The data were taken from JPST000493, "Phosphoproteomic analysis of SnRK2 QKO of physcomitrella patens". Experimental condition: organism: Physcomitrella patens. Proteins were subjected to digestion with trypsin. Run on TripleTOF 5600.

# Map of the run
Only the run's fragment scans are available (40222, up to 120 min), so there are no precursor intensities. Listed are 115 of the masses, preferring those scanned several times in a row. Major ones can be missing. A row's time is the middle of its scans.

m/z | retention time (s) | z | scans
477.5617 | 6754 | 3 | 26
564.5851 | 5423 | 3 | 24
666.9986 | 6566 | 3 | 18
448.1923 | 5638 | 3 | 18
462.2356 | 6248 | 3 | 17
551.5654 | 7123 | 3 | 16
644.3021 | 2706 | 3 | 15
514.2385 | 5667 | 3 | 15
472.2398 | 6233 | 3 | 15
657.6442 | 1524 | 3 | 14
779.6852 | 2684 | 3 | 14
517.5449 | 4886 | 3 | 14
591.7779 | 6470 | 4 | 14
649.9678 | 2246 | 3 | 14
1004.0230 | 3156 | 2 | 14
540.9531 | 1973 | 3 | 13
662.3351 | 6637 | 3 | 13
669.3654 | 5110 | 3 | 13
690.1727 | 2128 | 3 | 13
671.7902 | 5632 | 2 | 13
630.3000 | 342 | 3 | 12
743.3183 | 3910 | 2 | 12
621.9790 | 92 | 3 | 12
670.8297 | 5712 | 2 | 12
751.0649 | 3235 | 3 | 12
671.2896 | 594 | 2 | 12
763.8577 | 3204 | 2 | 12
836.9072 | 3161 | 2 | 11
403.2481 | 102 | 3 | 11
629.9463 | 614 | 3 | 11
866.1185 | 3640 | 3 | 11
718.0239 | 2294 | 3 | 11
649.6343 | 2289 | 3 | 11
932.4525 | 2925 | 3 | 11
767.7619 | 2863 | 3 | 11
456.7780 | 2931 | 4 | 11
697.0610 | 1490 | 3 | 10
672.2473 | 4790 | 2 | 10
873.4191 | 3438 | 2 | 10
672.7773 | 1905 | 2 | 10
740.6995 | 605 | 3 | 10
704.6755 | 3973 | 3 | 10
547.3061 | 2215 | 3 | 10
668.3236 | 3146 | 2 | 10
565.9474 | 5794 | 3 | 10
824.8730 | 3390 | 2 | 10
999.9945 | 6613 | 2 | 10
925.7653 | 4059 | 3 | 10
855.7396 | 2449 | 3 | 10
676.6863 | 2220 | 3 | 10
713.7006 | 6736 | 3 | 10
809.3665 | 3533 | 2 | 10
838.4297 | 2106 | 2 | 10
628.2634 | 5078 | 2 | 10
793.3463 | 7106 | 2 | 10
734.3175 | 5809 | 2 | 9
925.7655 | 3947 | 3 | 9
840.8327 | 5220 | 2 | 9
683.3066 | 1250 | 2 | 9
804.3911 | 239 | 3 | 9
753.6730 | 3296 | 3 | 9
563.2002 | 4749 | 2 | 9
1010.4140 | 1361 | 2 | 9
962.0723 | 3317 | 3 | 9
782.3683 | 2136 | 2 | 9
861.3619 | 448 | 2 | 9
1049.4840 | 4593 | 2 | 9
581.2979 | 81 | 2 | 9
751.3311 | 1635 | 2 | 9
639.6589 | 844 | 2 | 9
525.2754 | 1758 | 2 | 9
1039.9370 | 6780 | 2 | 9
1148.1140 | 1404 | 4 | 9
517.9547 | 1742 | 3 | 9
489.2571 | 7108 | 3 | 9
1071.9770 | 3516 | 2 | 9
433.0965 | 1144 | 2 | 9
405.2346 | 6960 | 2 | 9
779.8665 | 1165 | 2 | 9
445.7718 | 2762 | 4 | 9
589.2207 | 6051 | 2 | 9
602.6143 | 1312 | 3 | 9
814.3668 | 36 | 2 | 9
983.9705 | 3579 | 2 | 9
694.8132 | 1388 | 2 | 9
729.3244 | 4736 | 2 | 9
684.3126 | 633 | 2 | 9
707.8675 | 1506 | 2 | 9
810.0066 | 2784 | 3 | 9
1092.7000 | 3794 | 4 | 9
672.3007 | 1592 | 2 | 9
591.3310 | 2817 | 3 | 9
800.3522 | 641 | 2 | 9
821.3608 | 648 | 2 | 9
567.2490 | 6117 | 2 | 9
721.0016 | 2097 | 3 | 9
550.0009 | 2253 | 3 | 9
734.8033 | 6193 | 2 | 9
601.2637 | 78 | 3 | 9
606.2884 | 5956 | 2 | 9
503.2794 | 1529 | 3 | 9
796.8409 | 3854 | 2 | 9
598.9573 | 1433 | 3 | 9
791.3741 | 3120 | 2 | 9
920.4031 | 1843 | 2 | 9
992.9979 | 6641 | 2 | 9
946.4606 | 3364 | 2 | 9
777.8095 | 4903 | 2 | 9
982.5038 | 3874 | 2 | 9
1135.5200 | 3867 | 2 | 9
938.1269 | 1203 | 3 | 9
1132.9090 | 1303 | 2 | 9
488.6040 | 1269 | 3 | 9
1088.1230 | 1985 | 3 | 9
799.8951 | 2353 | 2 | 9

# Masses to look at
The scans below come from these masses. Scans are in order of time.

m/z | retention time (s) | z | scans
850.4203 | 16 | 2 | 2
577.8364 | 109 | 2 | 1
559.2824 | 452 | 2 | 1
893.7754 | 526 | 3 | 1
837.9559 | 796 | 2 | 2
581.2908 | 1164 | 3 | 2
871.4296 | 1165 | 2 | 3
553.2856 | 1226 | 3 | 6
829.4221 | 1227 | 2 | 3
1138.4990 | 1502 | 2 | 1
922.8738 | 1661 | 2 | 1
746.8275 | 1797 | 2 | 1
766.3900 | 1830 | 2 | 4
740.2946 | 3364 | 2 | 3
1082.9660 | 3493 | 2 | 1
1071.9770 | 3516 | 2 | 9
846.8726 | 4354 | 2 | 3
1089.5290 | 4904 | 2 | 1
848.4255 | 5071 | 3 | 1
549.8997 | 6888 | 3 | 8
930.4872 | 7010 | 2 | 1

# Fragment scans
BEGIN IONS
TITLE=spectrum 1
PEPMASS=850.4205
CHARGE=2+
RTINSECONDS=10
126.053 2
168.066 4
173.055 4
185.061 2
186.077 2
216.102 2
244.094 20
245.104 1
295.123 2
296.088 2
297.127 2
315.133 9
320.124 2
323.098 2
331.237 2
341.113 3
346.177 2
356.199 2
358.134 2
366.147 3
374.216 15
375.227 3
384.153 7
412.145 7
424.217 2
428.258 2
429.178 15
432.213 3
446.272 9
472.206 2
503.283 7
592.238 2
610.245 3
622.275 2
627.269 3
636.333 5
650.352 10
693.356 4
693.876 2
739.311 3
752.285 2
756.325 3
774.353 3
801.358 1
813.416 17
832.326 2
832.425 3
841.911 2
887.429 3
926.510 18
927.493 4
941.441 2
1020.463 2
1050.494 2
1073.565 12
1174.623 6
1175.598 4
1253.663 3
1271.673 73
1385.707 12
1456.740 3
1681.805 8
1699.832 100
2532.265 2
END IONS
Fragment assignments:
ion	m/z
y3 +ALK	331.237
y5 +GD	503.283
y6 +F	650.352
y7 +Y	813.416
y8 +L	926.510
y9 +F	1073.565
y10 +T	1174.623
y11 +P	1271.673
y11++	636.333
y12 +N	1385.707
y12++	693.356
y13 +A	1456.740
b2 +DG	173.055
b3 +A	244.094
b4 +A	315.133
b5 +N	429.178
b7 +PT	627.269
b8 +F	774.353
b9 +L	887.429
b10 +Y	1050.494
y4-H2O	428.258
y11-H2O	1253.663
b5-NH3	412.145
b7-NH3	610.245
b8-H2O	756.325
a3	216.102
precursor-NH3++	841.911
precursor	1699.832
int FGD	320.124
int PTF	346.177
Likeliest peptide: DGAANPTFLYFGDALK
P(correct): 0.99
Not ruled out: nothing close

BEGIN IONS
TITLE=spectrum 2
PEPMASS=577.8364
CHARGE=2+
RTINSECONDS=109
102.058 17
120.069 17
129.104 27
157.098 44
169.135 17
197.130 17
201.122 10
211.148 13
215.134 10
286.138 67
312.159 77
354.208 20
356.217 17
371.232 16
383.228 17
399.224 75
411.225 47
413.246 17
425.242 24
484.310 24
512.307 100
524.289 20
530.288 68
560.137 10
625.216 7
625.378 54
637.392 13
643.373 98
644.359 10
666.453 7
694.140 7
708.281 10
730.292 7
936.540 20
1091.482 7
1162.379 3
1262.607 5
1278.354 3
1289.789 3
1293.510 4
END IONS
Fragment assignments:
ion	m/z
y5	530.288
y6 +L	643.373
b2 +GV	157.098
b3 +E	286.138
b4 +L	399.224
b5 +I	512.307
b9	936.540
y2-H2O	201.122
a2	129.104
a4	371.232
a5	484.310
int PV-CO	169.135
int PV	197.130
int ELI	356.217
int PVDV	411.225
int LPVD	425.242
Likeliest peptide: GVELILPVDVT
P(correct): 0.99
Not ruled out: nothing close

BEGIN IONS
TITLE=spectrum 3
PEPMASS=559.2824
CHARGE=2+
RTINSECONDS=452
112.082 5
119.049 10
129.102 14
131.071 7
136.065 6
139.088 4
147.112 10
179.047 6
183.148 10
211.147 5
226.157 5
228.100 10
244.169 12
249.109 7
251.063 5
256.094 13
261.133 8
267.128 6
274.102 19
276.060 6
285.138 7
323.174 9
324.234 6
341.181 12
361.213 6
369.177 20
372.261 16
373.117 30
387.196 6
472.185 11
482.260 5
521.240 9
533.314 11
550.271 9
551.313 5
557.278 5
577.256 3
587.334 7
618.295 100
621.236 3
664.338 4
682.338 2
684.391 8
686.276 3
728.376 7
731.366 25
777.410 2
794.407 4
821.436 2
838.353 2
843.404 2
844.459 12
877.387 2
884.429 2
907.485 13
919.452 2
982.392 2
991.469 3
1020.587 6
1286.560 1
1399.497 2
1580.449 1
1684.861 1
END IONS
Fragment assignments:
ion	m/z
y1 +K	147.112
y3 +DV	361.213
y4 +C(cam)	521.240
y5 +P	618.295
y6 +I	731.366
y7 +L	844.459
b3 +DGT	274.102
y1-H2O	129.102
b3-H2O	256.094
b4-H2O	369.177
b5-H2O	482.260
precursor-H2O++	550.271
int PC(cam)D	373.117
int PC(cam)DV	472.185
Likeliest peptide: DGTLIPC(cam)DVK
P(correct): 0.99
Not ruled out: nothing close

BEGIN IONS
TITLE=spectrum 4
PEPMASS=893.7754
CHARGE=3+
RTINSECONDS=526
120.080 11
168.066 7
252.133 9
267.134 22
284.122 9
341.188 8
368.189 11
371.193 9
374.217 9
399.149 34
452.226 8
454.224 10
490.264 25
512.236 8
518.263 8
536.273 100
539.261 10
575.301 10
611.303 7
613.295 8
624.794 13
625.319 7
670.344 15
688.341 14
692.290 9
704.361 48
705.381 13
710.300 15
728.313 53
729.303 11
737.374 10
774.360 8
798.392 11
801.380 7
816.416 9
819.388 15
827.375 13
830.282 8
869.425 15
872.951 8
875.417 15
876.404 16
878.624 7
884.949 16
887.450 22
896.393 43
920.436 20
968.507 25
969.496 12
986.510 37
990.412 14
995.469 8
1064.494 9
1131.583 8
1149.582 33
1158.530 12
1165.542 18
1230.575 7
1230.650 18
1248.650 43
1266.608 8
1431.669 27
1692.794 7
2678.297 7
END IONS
Fragment assignments:
ion	m/z
y2 +TF	267.134
y5 +PAT	536.273
y7 +PA	704.361
y8 +D	819.388
y9 +T	920.436
y14	1431.669
b8	816.416
b9 +A	887.450
b10 +V	986.510
b11 +Y	1149.582
b12 +V	1248.650
y5-H2O	518.263
y8-H2O	801.380
b7-H2O	670.344
b8-H2O	798.392
b10-H2O	968.507
b10-NH3	969.496
b12-H2O	1230.650
int PATT	371.193
int PADD	399.149
int PADDL	512.236
imm F	120.080
Likeliest peptide: EGSITSIQAVYVPADDLTDPAPATTF
P(correct): 0.90
Not ruled out: nothing close

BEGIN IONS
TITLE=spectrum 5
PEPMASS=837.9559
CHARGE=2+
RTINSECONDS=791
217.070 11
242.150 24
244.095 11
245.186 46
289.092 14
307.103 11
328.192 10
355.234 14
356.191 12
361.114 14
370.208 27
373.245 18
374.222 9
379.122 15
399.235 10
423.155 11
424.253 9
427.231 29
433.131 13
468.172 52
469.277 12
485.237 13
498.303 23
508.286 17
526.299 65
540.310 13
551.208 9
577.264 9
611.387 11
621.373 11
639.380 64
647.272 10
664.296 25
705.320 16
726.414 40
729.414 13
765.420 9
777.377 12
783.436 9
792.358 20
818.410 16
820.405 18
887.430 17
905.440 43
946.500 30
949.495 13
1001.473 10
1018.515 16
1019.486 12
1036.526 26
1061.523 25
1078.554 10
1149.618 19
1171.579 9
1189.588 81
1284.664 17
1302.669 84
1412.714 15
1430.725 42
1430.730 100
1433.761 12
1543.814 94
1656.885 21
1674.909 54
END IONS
Fragment assignments:
ion	m/z
y2 +IL	245.186
y3 +Q	373.245
y6 +DQL	729.414
y8 +GY	949.495
y9 +S	1036.526
y10 +L	1149.618
y14	1433.761
b3 +AVA	242.150
b5 +GA	370.208
b6 +G	427.231
b7 +V	526.299
b8 +L	639.380
b9 +S	726.414
b10 +G	783.436
b11 +Y	946.500
b12 +D	1061.523
b13 +Q	1189.588
b14 +L	1302.669
b15 +Q	1430.730
b16 +I	1543.814
y3-H2O	355.234
y9-H2O	1018.515
b7-H2O	508.286
b8-H2O	621.373
b10-H2O	765.420
b13-H2O	1171.579
b14-H2O	1284.664
b15-H2O	1412.714
a6	399.235
a7	498.303
a8	611.387
precursor	1674.909
int DQ	244.095
int DQLQ	485.237
Likeliest peptide: AVAGAGVLSGYDQLQIL
P(correct): 0.99
Not ruled out: nothing close

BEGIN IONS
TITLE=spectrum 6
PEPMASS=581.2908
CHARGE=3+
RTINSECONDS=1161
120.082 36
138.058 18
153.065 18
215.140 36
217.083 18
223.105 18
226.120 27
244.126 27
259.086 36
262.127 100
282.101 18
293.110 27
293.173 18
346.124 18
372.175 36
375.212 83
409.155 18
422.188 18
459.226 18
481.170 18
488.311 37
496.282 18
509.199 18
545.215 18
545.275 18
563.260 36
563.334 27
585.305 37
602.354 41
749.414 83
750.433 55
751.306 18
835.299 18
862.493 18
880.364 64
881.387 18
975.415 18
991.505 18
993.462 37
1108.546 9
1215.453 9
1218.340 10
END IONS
Fragment assignments:
ion	m/z
y4	488.311
y5 +N	602.354
y6 +F	749.414
y6++	375.212
y7 +L	862.493
y8++ +E	496.282
b3 +IEE	372.175
b6 +YSE	751.306
b7 +E	880.364
y2-H2O	244.126
b8-H2O	975.415
a2	215.140
int SE	217.083
int EY	293.110
int SEE	346.124
imm F	120.082
Likeliest peptide: IEEYSEELFNLLDK
P(correct): 0.90
Not ruled out: nothing close

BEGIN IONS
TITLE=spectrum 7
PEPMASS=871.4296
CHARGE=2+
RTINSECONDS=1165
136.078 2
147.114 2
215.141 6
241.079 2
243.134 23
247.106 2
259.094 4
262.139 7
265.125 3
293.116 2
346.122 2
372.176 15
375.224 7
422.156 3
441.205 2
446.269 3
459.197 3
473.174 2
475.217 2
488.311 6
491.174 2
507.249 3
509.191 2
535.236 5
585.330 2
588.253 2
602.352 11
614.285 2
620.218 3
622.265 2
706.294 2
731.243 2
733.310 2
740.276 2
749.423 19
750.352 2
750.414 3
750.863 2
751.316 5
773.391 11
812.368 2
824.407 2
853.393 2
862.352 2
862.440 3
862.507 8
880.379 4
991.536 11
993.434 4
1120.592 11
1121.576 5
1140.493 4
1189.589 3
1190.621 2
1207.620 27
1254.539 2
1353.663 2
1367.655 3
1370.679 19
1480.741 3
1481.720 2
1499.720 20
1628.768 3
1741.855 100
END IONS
The same neutral mass as scan 6, in a different charge state and at about the same time. Recurring here: scan 6's b3, b6, y4, y5, y6 and y7.
Fragment assignments:
ion	m/z
y1 +K	147.114
y2 +D	262.139
y3 +L	375.224
y4 +L	488.311
y5 +N	602.352
y6 +F	749.423
y7 +L	862.507
y8 +E	991.536
y9 +E	1120.592
y10 +S	1207.620
y11 +Y	1370.679
y12 +E	1499.720
y12++	750.352
y13 +E	1628.768
b2 +IE	243.134
b3 +E	372.176
b4 +Y	535.236
b5 +S	622.265
b6 +E	751.316
b8 +EL	993.434
b9 +F	1140.493
b10 +N	1254.539
b11 +L	1367.655
b12 +L	1480.741
y5-NH3	585.330
y10-H2O	1189.589
y11-NH3	1353.663
y12-H2O	1481.720
b6-H2O	733.310
b7-H2O	862.352
a2	215.141
precursor-H2O++	862.440
precursor	1741.855
int EE	259.094
int EY	293.116
int SEE	346.122
int EEY	422.156
int EEYS	509.191
imm Y	136.078
Likeliest peptide: IEEYSEELFNLLDK
P(correct): 0.99
Not ruled out: nothing close

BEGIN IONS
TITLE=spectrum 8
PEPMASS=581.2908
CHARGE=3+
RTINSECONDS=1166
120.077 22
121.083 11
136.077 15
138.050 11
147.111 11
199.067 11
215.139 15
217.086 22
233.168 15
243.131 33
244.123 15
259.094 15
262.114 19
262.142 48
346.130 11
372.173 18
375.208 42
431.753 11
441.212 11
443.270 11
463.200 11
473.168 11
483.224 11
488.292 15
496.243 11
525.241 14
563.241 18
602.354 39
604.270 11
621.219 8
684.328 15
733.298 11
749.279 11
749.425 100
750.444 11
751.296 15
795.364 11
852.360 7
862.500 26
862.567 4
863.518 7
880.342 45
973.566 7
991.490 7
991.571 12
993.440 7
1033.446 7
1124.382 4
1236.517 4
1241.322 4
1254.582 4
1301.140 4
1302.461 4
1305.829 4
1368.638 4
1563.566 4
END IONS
The same precursor as scan 6 and at about the same time. Recurring here: scan 6's b3, b6, y5, y6, y6++ and y7.
Fragment assignments:
ion	m/z
y1 +K	147.111
y2 +D	262.142
y5 +NLL	602.354
y6 +F	749.425
y6++	375.208
y7 +L	862.500
y7++	431.753
b2 +IE	243.131
b3 +E	372.173
b6 +YSE	751.296
b7 +E	880.342
b8 +L	993.440
y2-H2O	244.123
b5-H2O	604.270
b6-H2O	733.298
b10-H2O	1236.517
a2	215.139
a7	852.360
imm Y	136.077
Likeliest peptide: IEEYSEELFNLLDK
P(correct): 0.99
Not ruled out: nothing close

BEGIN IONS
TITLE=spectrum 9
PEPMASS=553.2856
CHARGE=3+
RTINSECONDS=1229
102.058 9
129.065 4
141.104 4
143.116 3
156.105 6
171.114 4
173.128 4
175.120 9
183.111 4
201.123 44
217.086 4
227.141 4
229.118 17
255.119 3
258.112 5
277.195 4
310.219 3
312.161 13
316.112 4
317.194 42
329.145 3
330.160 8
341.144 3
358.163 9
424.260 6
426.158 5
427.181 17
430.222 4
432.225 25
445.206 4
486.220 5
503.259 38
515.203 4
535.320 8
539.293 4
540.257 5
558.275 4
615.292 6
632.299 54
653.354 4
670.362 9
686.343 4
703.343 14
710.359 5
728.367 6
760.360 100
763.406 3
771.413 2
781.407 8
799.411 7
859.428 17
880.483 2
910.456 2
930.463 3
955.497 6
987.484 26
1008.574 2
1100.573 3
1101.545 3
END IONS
Fragment assignments:
ion	m/z
y1 +R	175.120
y3 +AA	317.194
y4 +D	432.225
y5 +A	503.259
y6 +E	632.299
y7 +A	703.343
y8 +G	760.360
y9 +V	859.428
y9++	430.222
y10 +A	930.463
y11 +G	987.484
y12 +L	1100.573
b2 +DI	229.118
b3 +E	358.163
b5 +SI	558.275
b8 +LGA	799.411
b10 +VG	955.497
y16-NH3++	763.406
b4-H2O	427.181
b5-H2O	540.257
b6-H2O	653.354
b7-H2O	710.359
b8-H2O	781.407
b9-H2O	880.483
a2	201.123
a3	330.160
int GA	129.065
int LG	171.114
int EAD	316.112
int GAEA	329.145
Likeliest peptide: DIESILGAVGAEADAAR
P(correct): 0.99
Not ruled out: nothing close

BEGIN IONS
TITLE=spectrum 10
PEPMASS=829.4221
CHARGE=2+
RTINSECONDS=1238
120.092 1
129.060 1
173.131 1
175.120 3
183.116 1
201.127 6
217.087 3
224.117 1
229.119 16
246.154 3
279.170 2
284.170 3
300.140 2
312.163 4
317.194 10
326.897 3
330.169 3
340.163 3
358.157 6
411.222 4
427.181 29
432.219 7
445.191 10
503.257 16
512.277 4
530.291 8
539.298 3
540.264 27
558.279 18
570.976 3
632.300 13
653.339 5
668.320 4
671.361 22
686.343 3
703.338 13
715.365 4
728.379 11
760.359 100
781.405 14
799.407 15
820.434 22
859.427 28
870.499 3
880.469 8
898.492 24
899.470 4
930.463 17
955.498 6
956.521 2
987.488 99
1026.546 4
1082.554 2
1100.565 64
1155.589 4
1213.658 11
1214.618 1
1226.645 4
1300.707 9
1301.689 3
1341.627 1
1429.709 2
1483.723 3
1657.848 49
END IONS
The same neutral mass as scan 9, at another charge and at about the same time. The peaks in common include that scan's y5, y6, y7, y8, y9, y10, y11 and y12.
Fragment assignments:
ion	m/z
y1 +R	175.120
y2 +A	246.154
y3 +A	317.194
y4 +D	432.219
y5 +A	503.257
y6 +E	632.300
y7 +A	703.338
y8 +G	760.359
y9 +V	859.427
y10 +A	930.463
y11 +G	987.488
y12 +L	1100.565
y13 +I	1213.658
y14 +S	1300.707
y15 +E	1429.709
y15++	715.365
b2 +DI	229.119
b3 +E	358.157
b4 +S	445.191
b5 +I	558.279
b6 +L	671.361
b7 +G	728.379
b8 +A	799.407
b9 +V	898.492
b10 +G	955.498
b11 +A	1026.546
b12 +E	1155.589
b13 +A	1226.645
b14 +D	1341.627
b16 +AA	1483.723
y12-H2O	1082.554
b4-H2O	427.181
b5-H2O	540.264
b6-H2O	653.339
b8-H2O	781.405
b9-H2O	880.469
a2	201.127
a3	330.169
precursor-H2O++	820.434
precursor	1657.848
Likeliest peptide: DIESILGAVGAEADAAR
P(correct): 0.99
Not ruled out: nothing close

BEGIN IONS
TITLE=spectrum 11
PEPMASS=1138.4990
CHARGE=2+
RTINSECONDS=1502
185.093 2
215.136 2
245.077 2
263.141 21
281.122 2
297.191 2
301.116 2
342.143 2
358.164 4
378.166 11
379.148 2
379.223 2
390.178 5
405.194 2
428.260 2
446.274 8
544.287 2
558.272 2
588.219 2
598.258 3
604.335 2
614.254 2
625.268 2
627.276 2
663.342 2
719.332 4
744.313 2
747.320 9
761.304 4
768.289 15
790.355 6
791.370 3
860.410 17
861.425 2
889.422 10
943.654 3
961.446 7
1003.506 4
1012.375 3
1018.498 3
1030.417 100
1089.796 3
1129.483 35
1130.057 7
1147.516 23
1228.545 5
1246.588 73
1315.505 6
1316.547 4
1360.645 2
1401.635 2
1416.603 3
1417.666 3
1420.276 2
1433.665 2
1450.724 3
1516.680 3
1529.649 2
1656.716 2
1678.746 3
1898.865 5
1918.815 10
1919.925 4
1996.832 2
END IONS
Fragment assignments:
ion	m/z
y2 +PF	263.141
y3 +D	378.166
y5 +GY	598.258
y6 +Y	761.304
y9 +PGD	1030.417
y10 +V	1129.483
y13 +TGE	1416.603
y17	1918.815
b2 +DE	245.077
b3 +I	358.164
b6 +PEY	747.320
b7 +L	860.410
b8 +T	961.446
b10 +GE	1147.516
b11 +V	1246.588
b15	1678.746
b17 +GY	1898.865
Likeliest peptide: DEIPEYLTGEVPGDYGYDPF
P(correct): 0.99
Not ruled out: nothing close

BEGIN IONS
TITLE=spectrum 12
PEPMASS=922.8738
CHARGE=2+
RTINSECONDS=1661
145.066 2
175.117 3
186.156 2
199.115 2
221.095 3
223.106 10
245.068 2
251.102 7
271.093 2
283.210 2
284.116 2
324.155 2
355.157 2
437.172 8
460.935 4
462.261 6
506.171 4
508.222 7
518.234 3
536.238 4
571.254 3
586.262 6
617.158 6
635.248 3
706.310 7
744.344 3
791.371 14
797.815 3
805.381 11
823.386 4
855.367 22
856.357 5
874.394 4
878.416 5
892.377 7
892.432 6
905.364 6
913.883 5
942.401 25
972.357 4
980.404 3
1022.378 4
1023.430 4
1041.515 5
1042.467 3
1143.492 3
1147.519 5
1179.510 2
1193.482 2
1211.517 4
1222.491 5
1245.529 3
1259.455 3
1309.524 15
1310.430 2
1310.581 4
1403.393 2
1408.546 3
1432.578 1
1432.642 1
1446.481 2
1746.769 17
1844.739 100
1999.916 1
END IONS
Fragment assignments:
ion	m/z
y1 +R	175.117
y4 +YTM(ox)	586.262
y7 +PGD	855.367
y8 +S(ph)	1022.378
y10 +TV	1222.491
y11 +S	1309.524
y14++ +ADV	797.815
b2 +SY	251.102
b4 +AD	437.172
b5 +V	536.238
b8 +STV	823.386
y7-CH4SO	791.371
y11-H3PO4	1211.517
y12-H3PO4	1310.581
b5-H2O	518.234
b7-H2O	706.310
b8-H2O	805.381
b9-H2O	972.357
a2	223.106
precursor-H2O++	913.883
precursor	1844.739
Likeliest peptide: SYADVSTVS(ph)PGDYTM(ox)R
P(correct): 0.70
Not ruled out: SYADVST(ph)VSPGDYTM(ox)R, 0.25

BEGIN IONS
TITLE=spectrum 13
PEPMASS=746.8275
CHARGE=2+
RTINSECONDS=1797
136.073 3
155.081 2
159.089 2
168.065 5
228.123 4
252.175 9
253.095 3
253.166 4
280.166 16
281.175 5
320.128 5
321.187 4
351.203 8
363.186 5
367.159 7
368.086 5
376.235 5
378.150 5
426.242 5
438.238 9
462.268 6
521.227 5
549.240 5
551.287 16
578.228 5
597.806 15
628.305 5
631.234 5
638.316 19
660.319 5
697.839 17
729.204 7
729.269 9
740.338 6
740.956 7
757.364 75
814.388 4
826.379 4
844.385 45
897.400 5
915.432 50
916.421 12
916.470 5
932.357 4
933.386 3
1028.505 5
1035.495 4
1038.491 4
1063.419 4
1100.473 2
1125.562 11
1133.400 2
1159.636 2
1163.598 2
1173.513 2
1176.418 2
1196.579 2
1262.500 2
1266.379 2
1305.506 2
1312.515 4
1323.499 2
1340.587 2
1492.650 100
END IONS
Fragment assignments:
ion	m/z
y2 +DW	320.128
y5 +PSR	660.319
y6 +P	757.364
y7 +S	844.385
y8 +A	915.432
y9 +I	1028.505
y10 +P	1125.562
b3 +AES(ph)	368.086
b5 +PI	578.228
b11	1173.513
y6-NH3	740.338
y7-H2O	826.379
y11-H3PO4++	597.806
b4-H3PO4	367.159
b6-H3PO4	551.287
b7-H3PO4	638.316
precursor-H3PO4++	697.839
precursor	1492.650
imm W	159.089
Likeliest peptide: AES(ph)PIASPPSRDW
P(correct): 0.99
Not ruled out: nothing close

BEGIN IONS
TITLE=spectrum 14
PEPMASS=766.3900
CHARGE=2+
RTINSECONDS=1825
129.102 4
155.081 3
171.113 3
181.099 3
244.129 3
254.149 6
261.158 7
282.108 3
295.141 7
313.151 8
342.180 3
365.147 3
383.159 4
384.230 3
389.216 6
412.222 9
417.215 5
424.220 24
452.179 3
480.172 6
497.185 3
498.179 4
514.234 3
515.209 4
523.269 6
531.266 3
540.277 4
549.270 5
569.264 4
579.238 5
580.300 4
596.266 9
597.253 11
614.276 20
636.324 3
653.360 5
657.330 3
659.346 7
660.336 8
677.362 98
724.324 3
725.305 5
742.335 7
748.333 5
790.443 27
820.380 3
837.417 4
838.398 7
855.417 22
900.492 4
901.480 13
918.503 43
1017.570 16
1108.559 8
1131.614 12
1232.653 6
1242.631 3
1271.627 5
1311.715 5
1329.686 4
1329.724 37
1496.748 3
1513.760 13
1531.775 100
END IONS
Fragment assignments:
ion	m/z
y2 +NK	261.158
y3 +Y	424.220
y5 +GV	580.300
y6 +P	677.362
y7 +L	790.443
y8 +Q	918.503
y9 +V	1017.570
y10 +N	1131.614
y11 +T	1232.653
y12 +P	1329.724
b5	515.209
b6 +V	614.276
b7 +Q	742.335
b8 +L	855.417
b11 +PGV	1108.559
b12 +Y	1271.627
y1-H2O	129.102
y2-NH3	244.129
y6-NH3	660.336
y8-NH3	901.480
y12-H2O	1311.715
b3-H2O	282.108
b4-H2O	383.159
b5-NH3	498.179
b6-H2O	596.266
b6-NH3	597.253
b7-H2O	724.324
b7-NH3	725.305
b8-H2O	837.417
b8-NH3	838.398
precursor	1531.775
int PG	155.081
int PGV	254.149
int PTN-H2O	295.141
int PTN	313.151
int PGVY	417.215
int PTNVQ	540.277
int PTNVQL	653.360
Likeliest peptide: DSPTNVQLPGVYNK
P(correct): 0.99
Not ruled out: nothing close

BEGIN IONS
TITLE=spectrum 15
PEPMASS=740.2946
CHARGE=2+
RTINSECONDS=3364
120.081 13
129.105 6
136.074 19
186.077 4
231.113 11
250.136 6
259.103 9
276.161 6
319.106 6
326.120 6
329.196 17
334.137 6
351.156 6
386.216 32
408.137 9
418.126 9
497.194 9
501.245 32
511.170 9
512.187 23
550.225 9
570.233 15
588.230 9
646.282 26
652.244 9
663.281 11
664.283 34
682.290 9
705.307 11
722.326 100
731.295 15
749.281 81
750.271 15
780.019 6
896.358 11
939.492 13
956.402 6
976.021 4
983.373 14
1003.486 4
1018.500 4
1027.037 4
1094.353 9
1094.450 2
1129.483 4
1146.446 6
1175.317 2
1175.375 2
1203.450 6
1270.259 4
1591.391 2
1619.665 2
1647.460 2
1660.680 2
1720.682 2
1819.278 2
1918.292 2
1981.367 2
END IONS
Fragment assignments:
ion	m/z
y3 +PGR	329.196
y4 +G	386.216
y5 +D	501.245
y6 +C(triox)	652.244
y7 +P	749.281
y8 +F	896.358
y9 +S	983.373
y10 +Y	1146.446
y11 +G	1203.450
b3 +EFG	334.137
b4 +Y	497.194
b6 +SF	731.295
b9 +PC(triox)D	1094.353
b2-H2O	259.103
imm F	120.081
imm Y	136.074
Likeliest peptide: EFGYSFPC(triox)DGPGR
P(correct): 0.85
Not ruled out: nothing close

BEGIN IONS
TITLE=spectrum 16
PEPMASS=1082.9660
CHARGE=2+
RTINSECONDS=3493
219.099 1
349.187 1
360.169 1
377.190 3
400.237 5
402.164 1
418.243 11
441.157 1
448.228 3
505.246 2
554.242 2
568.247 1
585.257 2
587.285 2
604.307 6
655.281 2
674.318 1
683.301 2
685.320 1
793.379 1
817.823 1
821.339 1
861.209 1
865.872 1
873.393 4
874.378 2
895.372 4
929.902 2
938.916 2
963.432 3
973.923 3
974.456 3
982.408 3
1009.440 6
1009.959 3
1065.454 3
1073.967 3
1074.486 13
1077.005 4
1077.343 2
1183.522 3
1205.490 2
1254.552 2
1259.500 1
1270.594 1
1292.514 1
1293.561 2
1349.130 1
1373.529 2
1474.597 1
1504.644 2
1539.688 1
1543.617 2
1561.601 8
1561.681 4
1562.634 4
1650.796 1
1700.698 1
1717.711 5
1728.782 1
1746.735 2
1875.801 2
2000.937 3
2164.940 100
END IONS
Fragment assignments:
ion	m/z
y2 +AE	219.099
y4 +E(na)A	441.157
y5 +L	554.242
y8 +PDE	895.372
y9 +S	982.408
y11 +NY	1259.500
y12 +N	1373.529
y13 +T	1474.597
y14 +S	1561.601
y16 +GV	1717.711
b5	505.246
b6 +V	604.307
b11	1183.522
b12 +S	1270.594
b17	1875.801
y14-H2O	1543.617
y16-NH3	1700.698
b6-NH3	587.285
b7-NH3	674.318
a3	349.187
precursor-H2O++	1073.967
Likeliest peptide: VNYAGVSTNNYSPDELEAAE plus a sodium ion in place of a proton (+21.982 Da), site not determined
P(correct): 0.90
Not ruled out: nothing close

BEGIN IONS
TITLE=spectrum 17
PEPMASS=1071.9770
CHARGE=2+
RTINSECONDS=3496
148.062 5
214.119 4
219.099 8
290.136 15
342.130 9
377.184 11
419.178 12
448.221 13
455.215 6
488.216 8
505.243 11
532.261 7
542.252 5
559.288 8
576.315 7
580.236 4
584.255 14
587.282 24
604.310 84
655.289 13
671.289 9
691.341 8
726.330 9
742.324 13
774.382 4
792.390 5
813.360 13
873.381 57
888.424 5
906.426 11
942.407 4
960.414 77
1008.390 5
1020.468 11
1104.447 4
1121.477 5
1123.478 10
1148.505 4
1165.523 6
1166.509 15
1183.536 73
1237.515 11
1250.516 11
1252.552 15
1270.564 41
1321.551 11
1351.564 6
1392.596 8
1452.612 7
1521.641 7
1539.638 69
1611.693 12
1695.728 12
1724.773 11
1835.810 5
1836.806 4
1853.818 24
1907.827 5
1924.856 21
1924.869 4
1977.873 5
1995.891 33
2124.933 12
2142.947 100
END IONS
Relative to scan 16, this peptide measures about 21.98 Da lighter. Recurring here: scan 16's b5, b6, b11 and y2. Shifted by that mass: scan 16's b17 to 1853.818, y4 to 419.178, y5 to 532.261, y8 to 873.381, y9 to 960.414.
Fragment assignments:
ion	m/z
y1 +E	148.062
y2 +A	219.099
y3 +A	290.136
y4 +E	419.178
y5 +L	532.261
y8 +PDE	873.381
y9 +S	960.414
y10 +Y	1123.478
y11 +N	1237.515
y12 +N	1351.564
y13 +T	1452.612
y14 +S	1539.638
y16 +GV	1695.728
b2 +VN	214.119
b3 +Y	377.184
b4 +A	448.221
b5 +G	505.243
b6 +V	604.310
b7 +S	691.341
b8 +T	792.390
b9 +N	906.426
b10 +N	1020.468
b11 +Y	1183.536
b12 +S	1270.564
b15 +PDE	1611.693
b16 +L	1724.773
b17 +E	1853.818
b18 +A	1924.856
b19 +A	1995.891
y9-H2O	942.407
y14-H2O	1521.641
b5-NH3	488.216
b6-NH3	587.282
b8-H2O	774.382
b9-H2O	888.424
b11-H2O	1165.523
b11-NH3	1166.509
b12-H2O	1252.552
b17-H2O	1835.810
b17-NH3	1836.806
b18-NH3	1907.827
b19-H2O	1977.873
a6	576.315
precursor	2142.947
int PDE	342.130
int PDEL	455.215
int PDELE	584.255
int PDELEA	655.289
Likeliest peptide: VNYAGVSTNNYSPDELEAAE
P(correct): 0.99
Not ruled out: nothing close

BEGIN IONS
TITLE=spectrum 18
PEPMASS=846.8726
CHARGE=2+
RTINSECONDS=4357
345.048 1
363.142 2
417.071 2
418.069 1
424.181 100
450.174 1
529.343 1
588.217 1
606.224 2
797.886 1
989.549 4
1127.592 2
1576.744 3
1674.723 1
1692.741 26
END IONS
Fragment assignments:
ion	m/z
y4	529.343
y8	989.549
b3 +(pyro)-QNH	363.142
b4 +S	450.174
b6-H3PO4	606.224
precursor-H3PO4++	797.886
precursor	1692.741
Likeliest peptide: (pyro)-QNHSSS(ph)PSFEQLIR
P(correct): 0.65
Not ruled out: (pyro)-QNHSS(ph)SPSFEQLIR, 0.20

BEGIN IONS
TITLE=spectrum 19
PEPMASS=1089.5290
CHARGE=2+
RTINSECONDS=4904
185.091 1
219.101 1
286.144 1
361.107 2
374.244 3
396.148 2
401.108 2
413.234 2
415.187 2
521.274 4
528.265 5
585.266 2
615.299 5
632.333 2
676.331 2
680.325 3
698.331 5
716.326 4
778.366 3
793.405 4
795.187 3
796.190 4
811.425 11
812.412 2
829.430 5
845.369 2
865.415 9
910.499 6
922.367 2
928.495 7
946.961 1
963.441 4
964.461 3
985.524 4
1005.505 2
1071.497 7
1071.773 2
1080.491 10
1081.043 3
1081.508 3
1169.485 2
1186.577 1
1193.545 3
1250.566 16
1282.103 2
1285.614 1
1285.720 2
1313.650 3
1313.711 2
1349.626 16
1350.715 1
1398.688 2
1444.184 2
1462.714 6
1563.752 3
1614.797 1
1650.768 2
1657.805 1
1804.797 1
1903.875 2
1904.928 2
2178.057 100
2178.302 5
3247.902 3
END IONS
Fragment assignments:
ion	m/z
y3 +VQK	374.244
y4 +M(ox)	521.274
y6 +EQ	778.366
y7 +S	865.415
y8 +V	964.461
y10 +ND	1193.545
y11 +G	1250.566
y12 +V	1349.626
y13 +I	1462.714
y14 +T	1563.752
y15 +S	1650.768
y17++ +EL	946.961
b3 +DGI	286.144
b4 +E	415.187
b5 +L	528.265
b6 +S	615.299
b8 +TI	829.430
b9 +V	928.495
b10 +G	985.524
b13 +NDV	1313.650
b16 +SEQ	1657.805
b17 +M(ox)	1804.797
b18 +V	1903.875
b7-H2O	698.331
b8-H2O	811.425
b9-H2O	910.499
precursor	2178.057
Likeliest peptide: DGIELSTIVGNDVSEQM(ox)VQK
P(correct): 0.99
Not ruled out: nothing close

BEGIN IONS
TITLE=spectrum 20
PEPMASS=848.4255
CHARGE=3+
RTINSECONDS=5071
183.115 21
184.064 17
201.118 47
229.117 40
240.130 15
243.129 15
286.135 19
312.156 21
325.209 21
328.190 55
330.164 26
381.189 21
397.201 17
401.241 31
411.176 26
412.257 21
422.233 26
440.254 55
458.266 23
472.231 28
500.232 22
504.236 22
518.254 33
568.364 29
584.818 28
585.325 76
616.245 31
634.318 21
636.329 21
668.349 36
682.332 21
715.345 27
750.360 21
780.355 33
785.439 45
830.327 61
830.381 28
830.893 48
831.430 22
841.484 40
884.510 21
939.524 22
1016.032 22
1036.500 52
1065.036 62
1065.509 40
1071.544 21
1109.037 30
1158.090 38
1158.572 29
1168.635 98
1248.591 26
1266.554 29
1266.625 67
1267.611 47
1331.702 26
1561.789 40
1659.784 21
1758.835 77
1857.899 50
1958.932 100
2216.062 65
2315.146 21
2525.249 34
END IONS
Fragment assignments:
ion	m/z
y11	1266.625
y12++ +Y	715.345
y14 +TE	1659.784
y14++	830.381
y15 +V	1758.835
y16 +V	1857.899
y17 +T	1958.932
y18++ +L	1036.500
y19++ +G	1065.036
y20 +S	2216.062
y21 +V	2315.146
y21++	1158.090
b2 +LD	229.117
b3 +V	328.190
b5 +SG	472.231
b6 +L	585.325
b8 +TV	785.439
b9 +V	884.510
y4-H3PO4	412.257
y5-H3PO4	568.364
y6-NH3	750.360
y8-H3PO4	841.484
y11-H3PO4	1168.635
y11-H2O	1248.591
y11-H3PO4++	584.818
y12-H3PO4	1331.702
y14-H3PO4	1561.789
y19-H3PO4++	1016.032
b4-H2O	397.201
b7-H2O	668.349
int VTE-H2O	312.156
int VTE	330.164
int TVVT	401.241
int PTETA	500.232
Likeliest peptide: LDVSGLTVVTEYPTETATRVS(ph)PK
P(correct): 0.98
Not ruled out: nothing close

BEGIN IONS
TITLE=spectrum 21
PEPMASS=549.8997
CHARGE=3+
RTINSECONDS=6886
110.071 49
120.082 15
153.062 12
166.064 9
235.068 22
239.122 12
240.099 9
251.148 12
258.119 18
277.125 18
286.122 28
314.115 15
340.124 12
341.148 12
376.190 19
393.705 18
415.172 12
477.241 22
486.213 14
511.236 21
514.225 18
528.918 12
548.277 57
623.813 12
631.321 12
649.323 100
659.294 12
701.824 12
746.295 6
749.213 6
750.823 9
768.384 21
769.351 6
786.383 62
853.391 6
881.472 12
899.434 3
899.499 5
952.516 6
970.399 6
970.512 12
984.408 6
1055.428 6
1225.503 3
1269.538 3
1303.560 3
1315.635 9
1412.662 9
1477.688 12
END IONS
Fragment assignments:
ion	m/z
y3 +NSR	376.190
y4 +T	477.241
y4++	239.122
y5 +A	548.277
y6 +T	649.323
y7 +H	786.383
y9 +AL	970.512
y11++ +FE	623.813
y13++ +SS(ph)	750.823
b6	749.213
y6-H2O	631.321
y7-H2O	768.384
y7-NH3	769.351
y8-H2O	881.472
y12-H3PO4	1315.635
int LH	251.148
imm H	110.071
imm F	120.082
Likeliest peptide: M(ox)SS(ph)FEALHTATNSR
P(correct): 0.80
Not ruled out: M(ox)S(ph)SFEALHTATNSR, 0.15

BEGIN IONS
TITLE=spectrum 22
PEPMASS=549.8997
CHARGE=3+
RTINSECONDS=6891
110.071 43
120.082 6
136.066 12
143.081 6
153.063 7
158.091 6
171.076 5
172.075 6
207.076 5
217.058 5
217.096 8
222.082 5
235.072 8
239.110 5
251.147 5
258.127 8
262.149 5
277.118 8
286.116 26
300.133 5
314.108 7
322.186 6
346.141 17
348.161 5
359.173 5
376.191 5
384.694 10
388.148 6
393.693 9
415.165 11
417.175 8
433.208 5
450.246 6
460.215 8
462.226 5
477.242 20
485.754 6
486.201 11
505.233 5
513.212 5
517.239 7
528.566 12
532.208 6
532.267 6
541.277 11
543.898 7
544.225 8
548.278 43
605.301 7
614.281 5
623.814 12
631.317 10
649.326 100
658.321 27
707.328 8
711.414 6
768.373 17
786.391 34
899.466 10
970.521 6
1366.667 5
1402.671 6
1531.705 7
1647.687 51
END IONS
Fragment assignments:
ion	m/z
y2 +SR	262.149
y3 +N	376.191
y4 +T	477.242
y5 +A	548.278
y6 +T	649.326
y7 +H	786.391
y7++	393.693
y8 +L	899.466
y8++	450.246
y9 +A	970.521
y9++	485.754
y11++ +FE	623.814
b2 +M(ox)S	235.072
y1-NH3	158.091
y3-NH3	359.173
y4-NH3	460.215
y6-H2O	631.317
y7-H2O	768.373
y7-H2O++	384.694
y10-H2O++	541.277
y12-H3PO4++	658.321
y13-H3PO4	1402.671
b2-CH4SO	171.076
a2	207.076
precursor-H3PO4+++	517.239
precursor-CH4SO+++	528.566
precursor-H2O+++	543.898
precursor-NH3+++	544.225
precursor	1647.687
int FE	277.118
int ALH	322.186
imm H	110.071
imm F	120.082
Likeliest peptide: M(ox)SS(ph)FEALHTATNSR
P(correct): 0.98
Not ruled out: nothing close

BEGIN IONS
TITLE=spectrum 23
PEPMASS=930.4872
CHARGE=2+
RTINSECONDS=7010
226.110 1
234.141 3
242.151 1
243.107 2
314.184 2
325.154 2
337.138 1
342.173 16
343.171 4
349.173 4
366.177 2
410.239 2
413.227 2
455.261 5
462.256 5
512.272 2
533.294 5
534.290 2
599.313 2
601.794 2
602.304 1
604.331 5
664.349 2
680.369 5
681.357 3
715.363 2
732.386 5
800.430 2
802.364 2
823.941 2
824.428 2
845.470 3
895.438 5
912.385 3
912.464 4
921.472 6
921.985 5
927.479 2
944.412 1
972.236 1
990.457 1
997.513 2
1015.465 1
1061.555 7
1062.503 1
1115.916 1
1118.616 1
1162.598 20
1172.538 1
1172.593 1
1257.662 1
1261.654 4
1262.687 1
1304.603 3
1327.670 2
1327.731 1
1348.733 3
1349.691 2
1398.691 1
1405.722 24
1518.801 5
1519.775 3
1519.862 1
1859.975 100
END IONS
Fragment assignments:
ion	m/z
y2 +SK	234.141
y3 +D	349.173
y4 +L	462.256
y5 +A	533.294
y6 +A	604.331
y7 +Q	732.386
y8 +I	845.470
y10 +ES	1061.555
y11 +T	1162.598
y12 +V	1261.654
y14 +GS	1405.722
y15 +I	1518.801
y16++ +Q	823.941
b3 +VNQ	342.173
b4 +I	455.261
b6 +GS	599.313
b13	1327.670
y7-NH3	715.363
b3-NH3	325.154
b7-H2O	680.369
b7-NH3	681.357
b10-H2O	997.513
a3	314.184
precursor-H2O++	921.472
precursor-NH3++	921.985
precursor	1859.975
int QI	242.151
int NQ	243.107
Likeliest peptide: VNQIGSVTESIQAALDSK
P(correct): 0.99
Not ruled out: nothing close

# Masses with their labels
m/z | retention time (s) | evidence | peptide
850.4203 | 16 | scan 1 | DGAANPTFLYFGDALK
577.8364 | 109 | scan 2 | GVELILPVDVT
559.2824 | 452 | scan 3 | DGTLIPC(cam)DVK
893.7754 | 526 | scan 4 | EGSITSIQAVYVPADDLTDPAPATTF
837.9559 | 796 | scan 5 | AVAGAGVLSGYDQLQIL
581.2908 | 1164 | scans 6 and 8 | IEEYSEELFNLLDK
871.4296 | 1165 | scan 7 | IEEYSEELFNLLDK
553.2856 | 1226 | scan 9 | DIESILGAVGAEADAAR
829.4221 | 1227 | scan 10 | DIESILGAVGAEADAAR
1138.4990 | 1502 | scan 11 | DEIPEYLTGEVPGDYGYDPF
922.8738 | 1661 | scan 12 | SYADVSTVS(ph)PGDYTM(ox)R (site uncertain)
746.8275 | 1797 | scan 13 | AES(ph)PIASPPSRDW
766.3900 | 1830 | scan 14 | DSPTNVQLPGVYNK
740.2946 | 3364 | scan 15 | EFGYSFPC(triox)DGPGR
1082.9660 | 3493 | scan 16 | VNYAGVSTNNYSPDELEAAE + a sodium ion in place of a proton (+21.982 Da) (site open)
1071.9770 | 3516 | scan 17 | VNYAGVSTNNYSPDELEAAE
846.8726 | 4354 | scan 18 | (pyro)-QNHSSS(ph)PSFEQLIR (site uncertain)
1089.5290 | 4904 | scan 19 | DGIELSTIVGNDVSEQM(ox)VQK
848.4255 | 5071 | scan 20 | LDVSGLTVVTEYPTETATRVS(ph)PK
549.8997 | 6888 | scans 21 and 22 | M(ox)SS(ph)FEALHTATNSR
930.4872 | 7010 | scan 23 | VNQIGSVTESIQAALDSK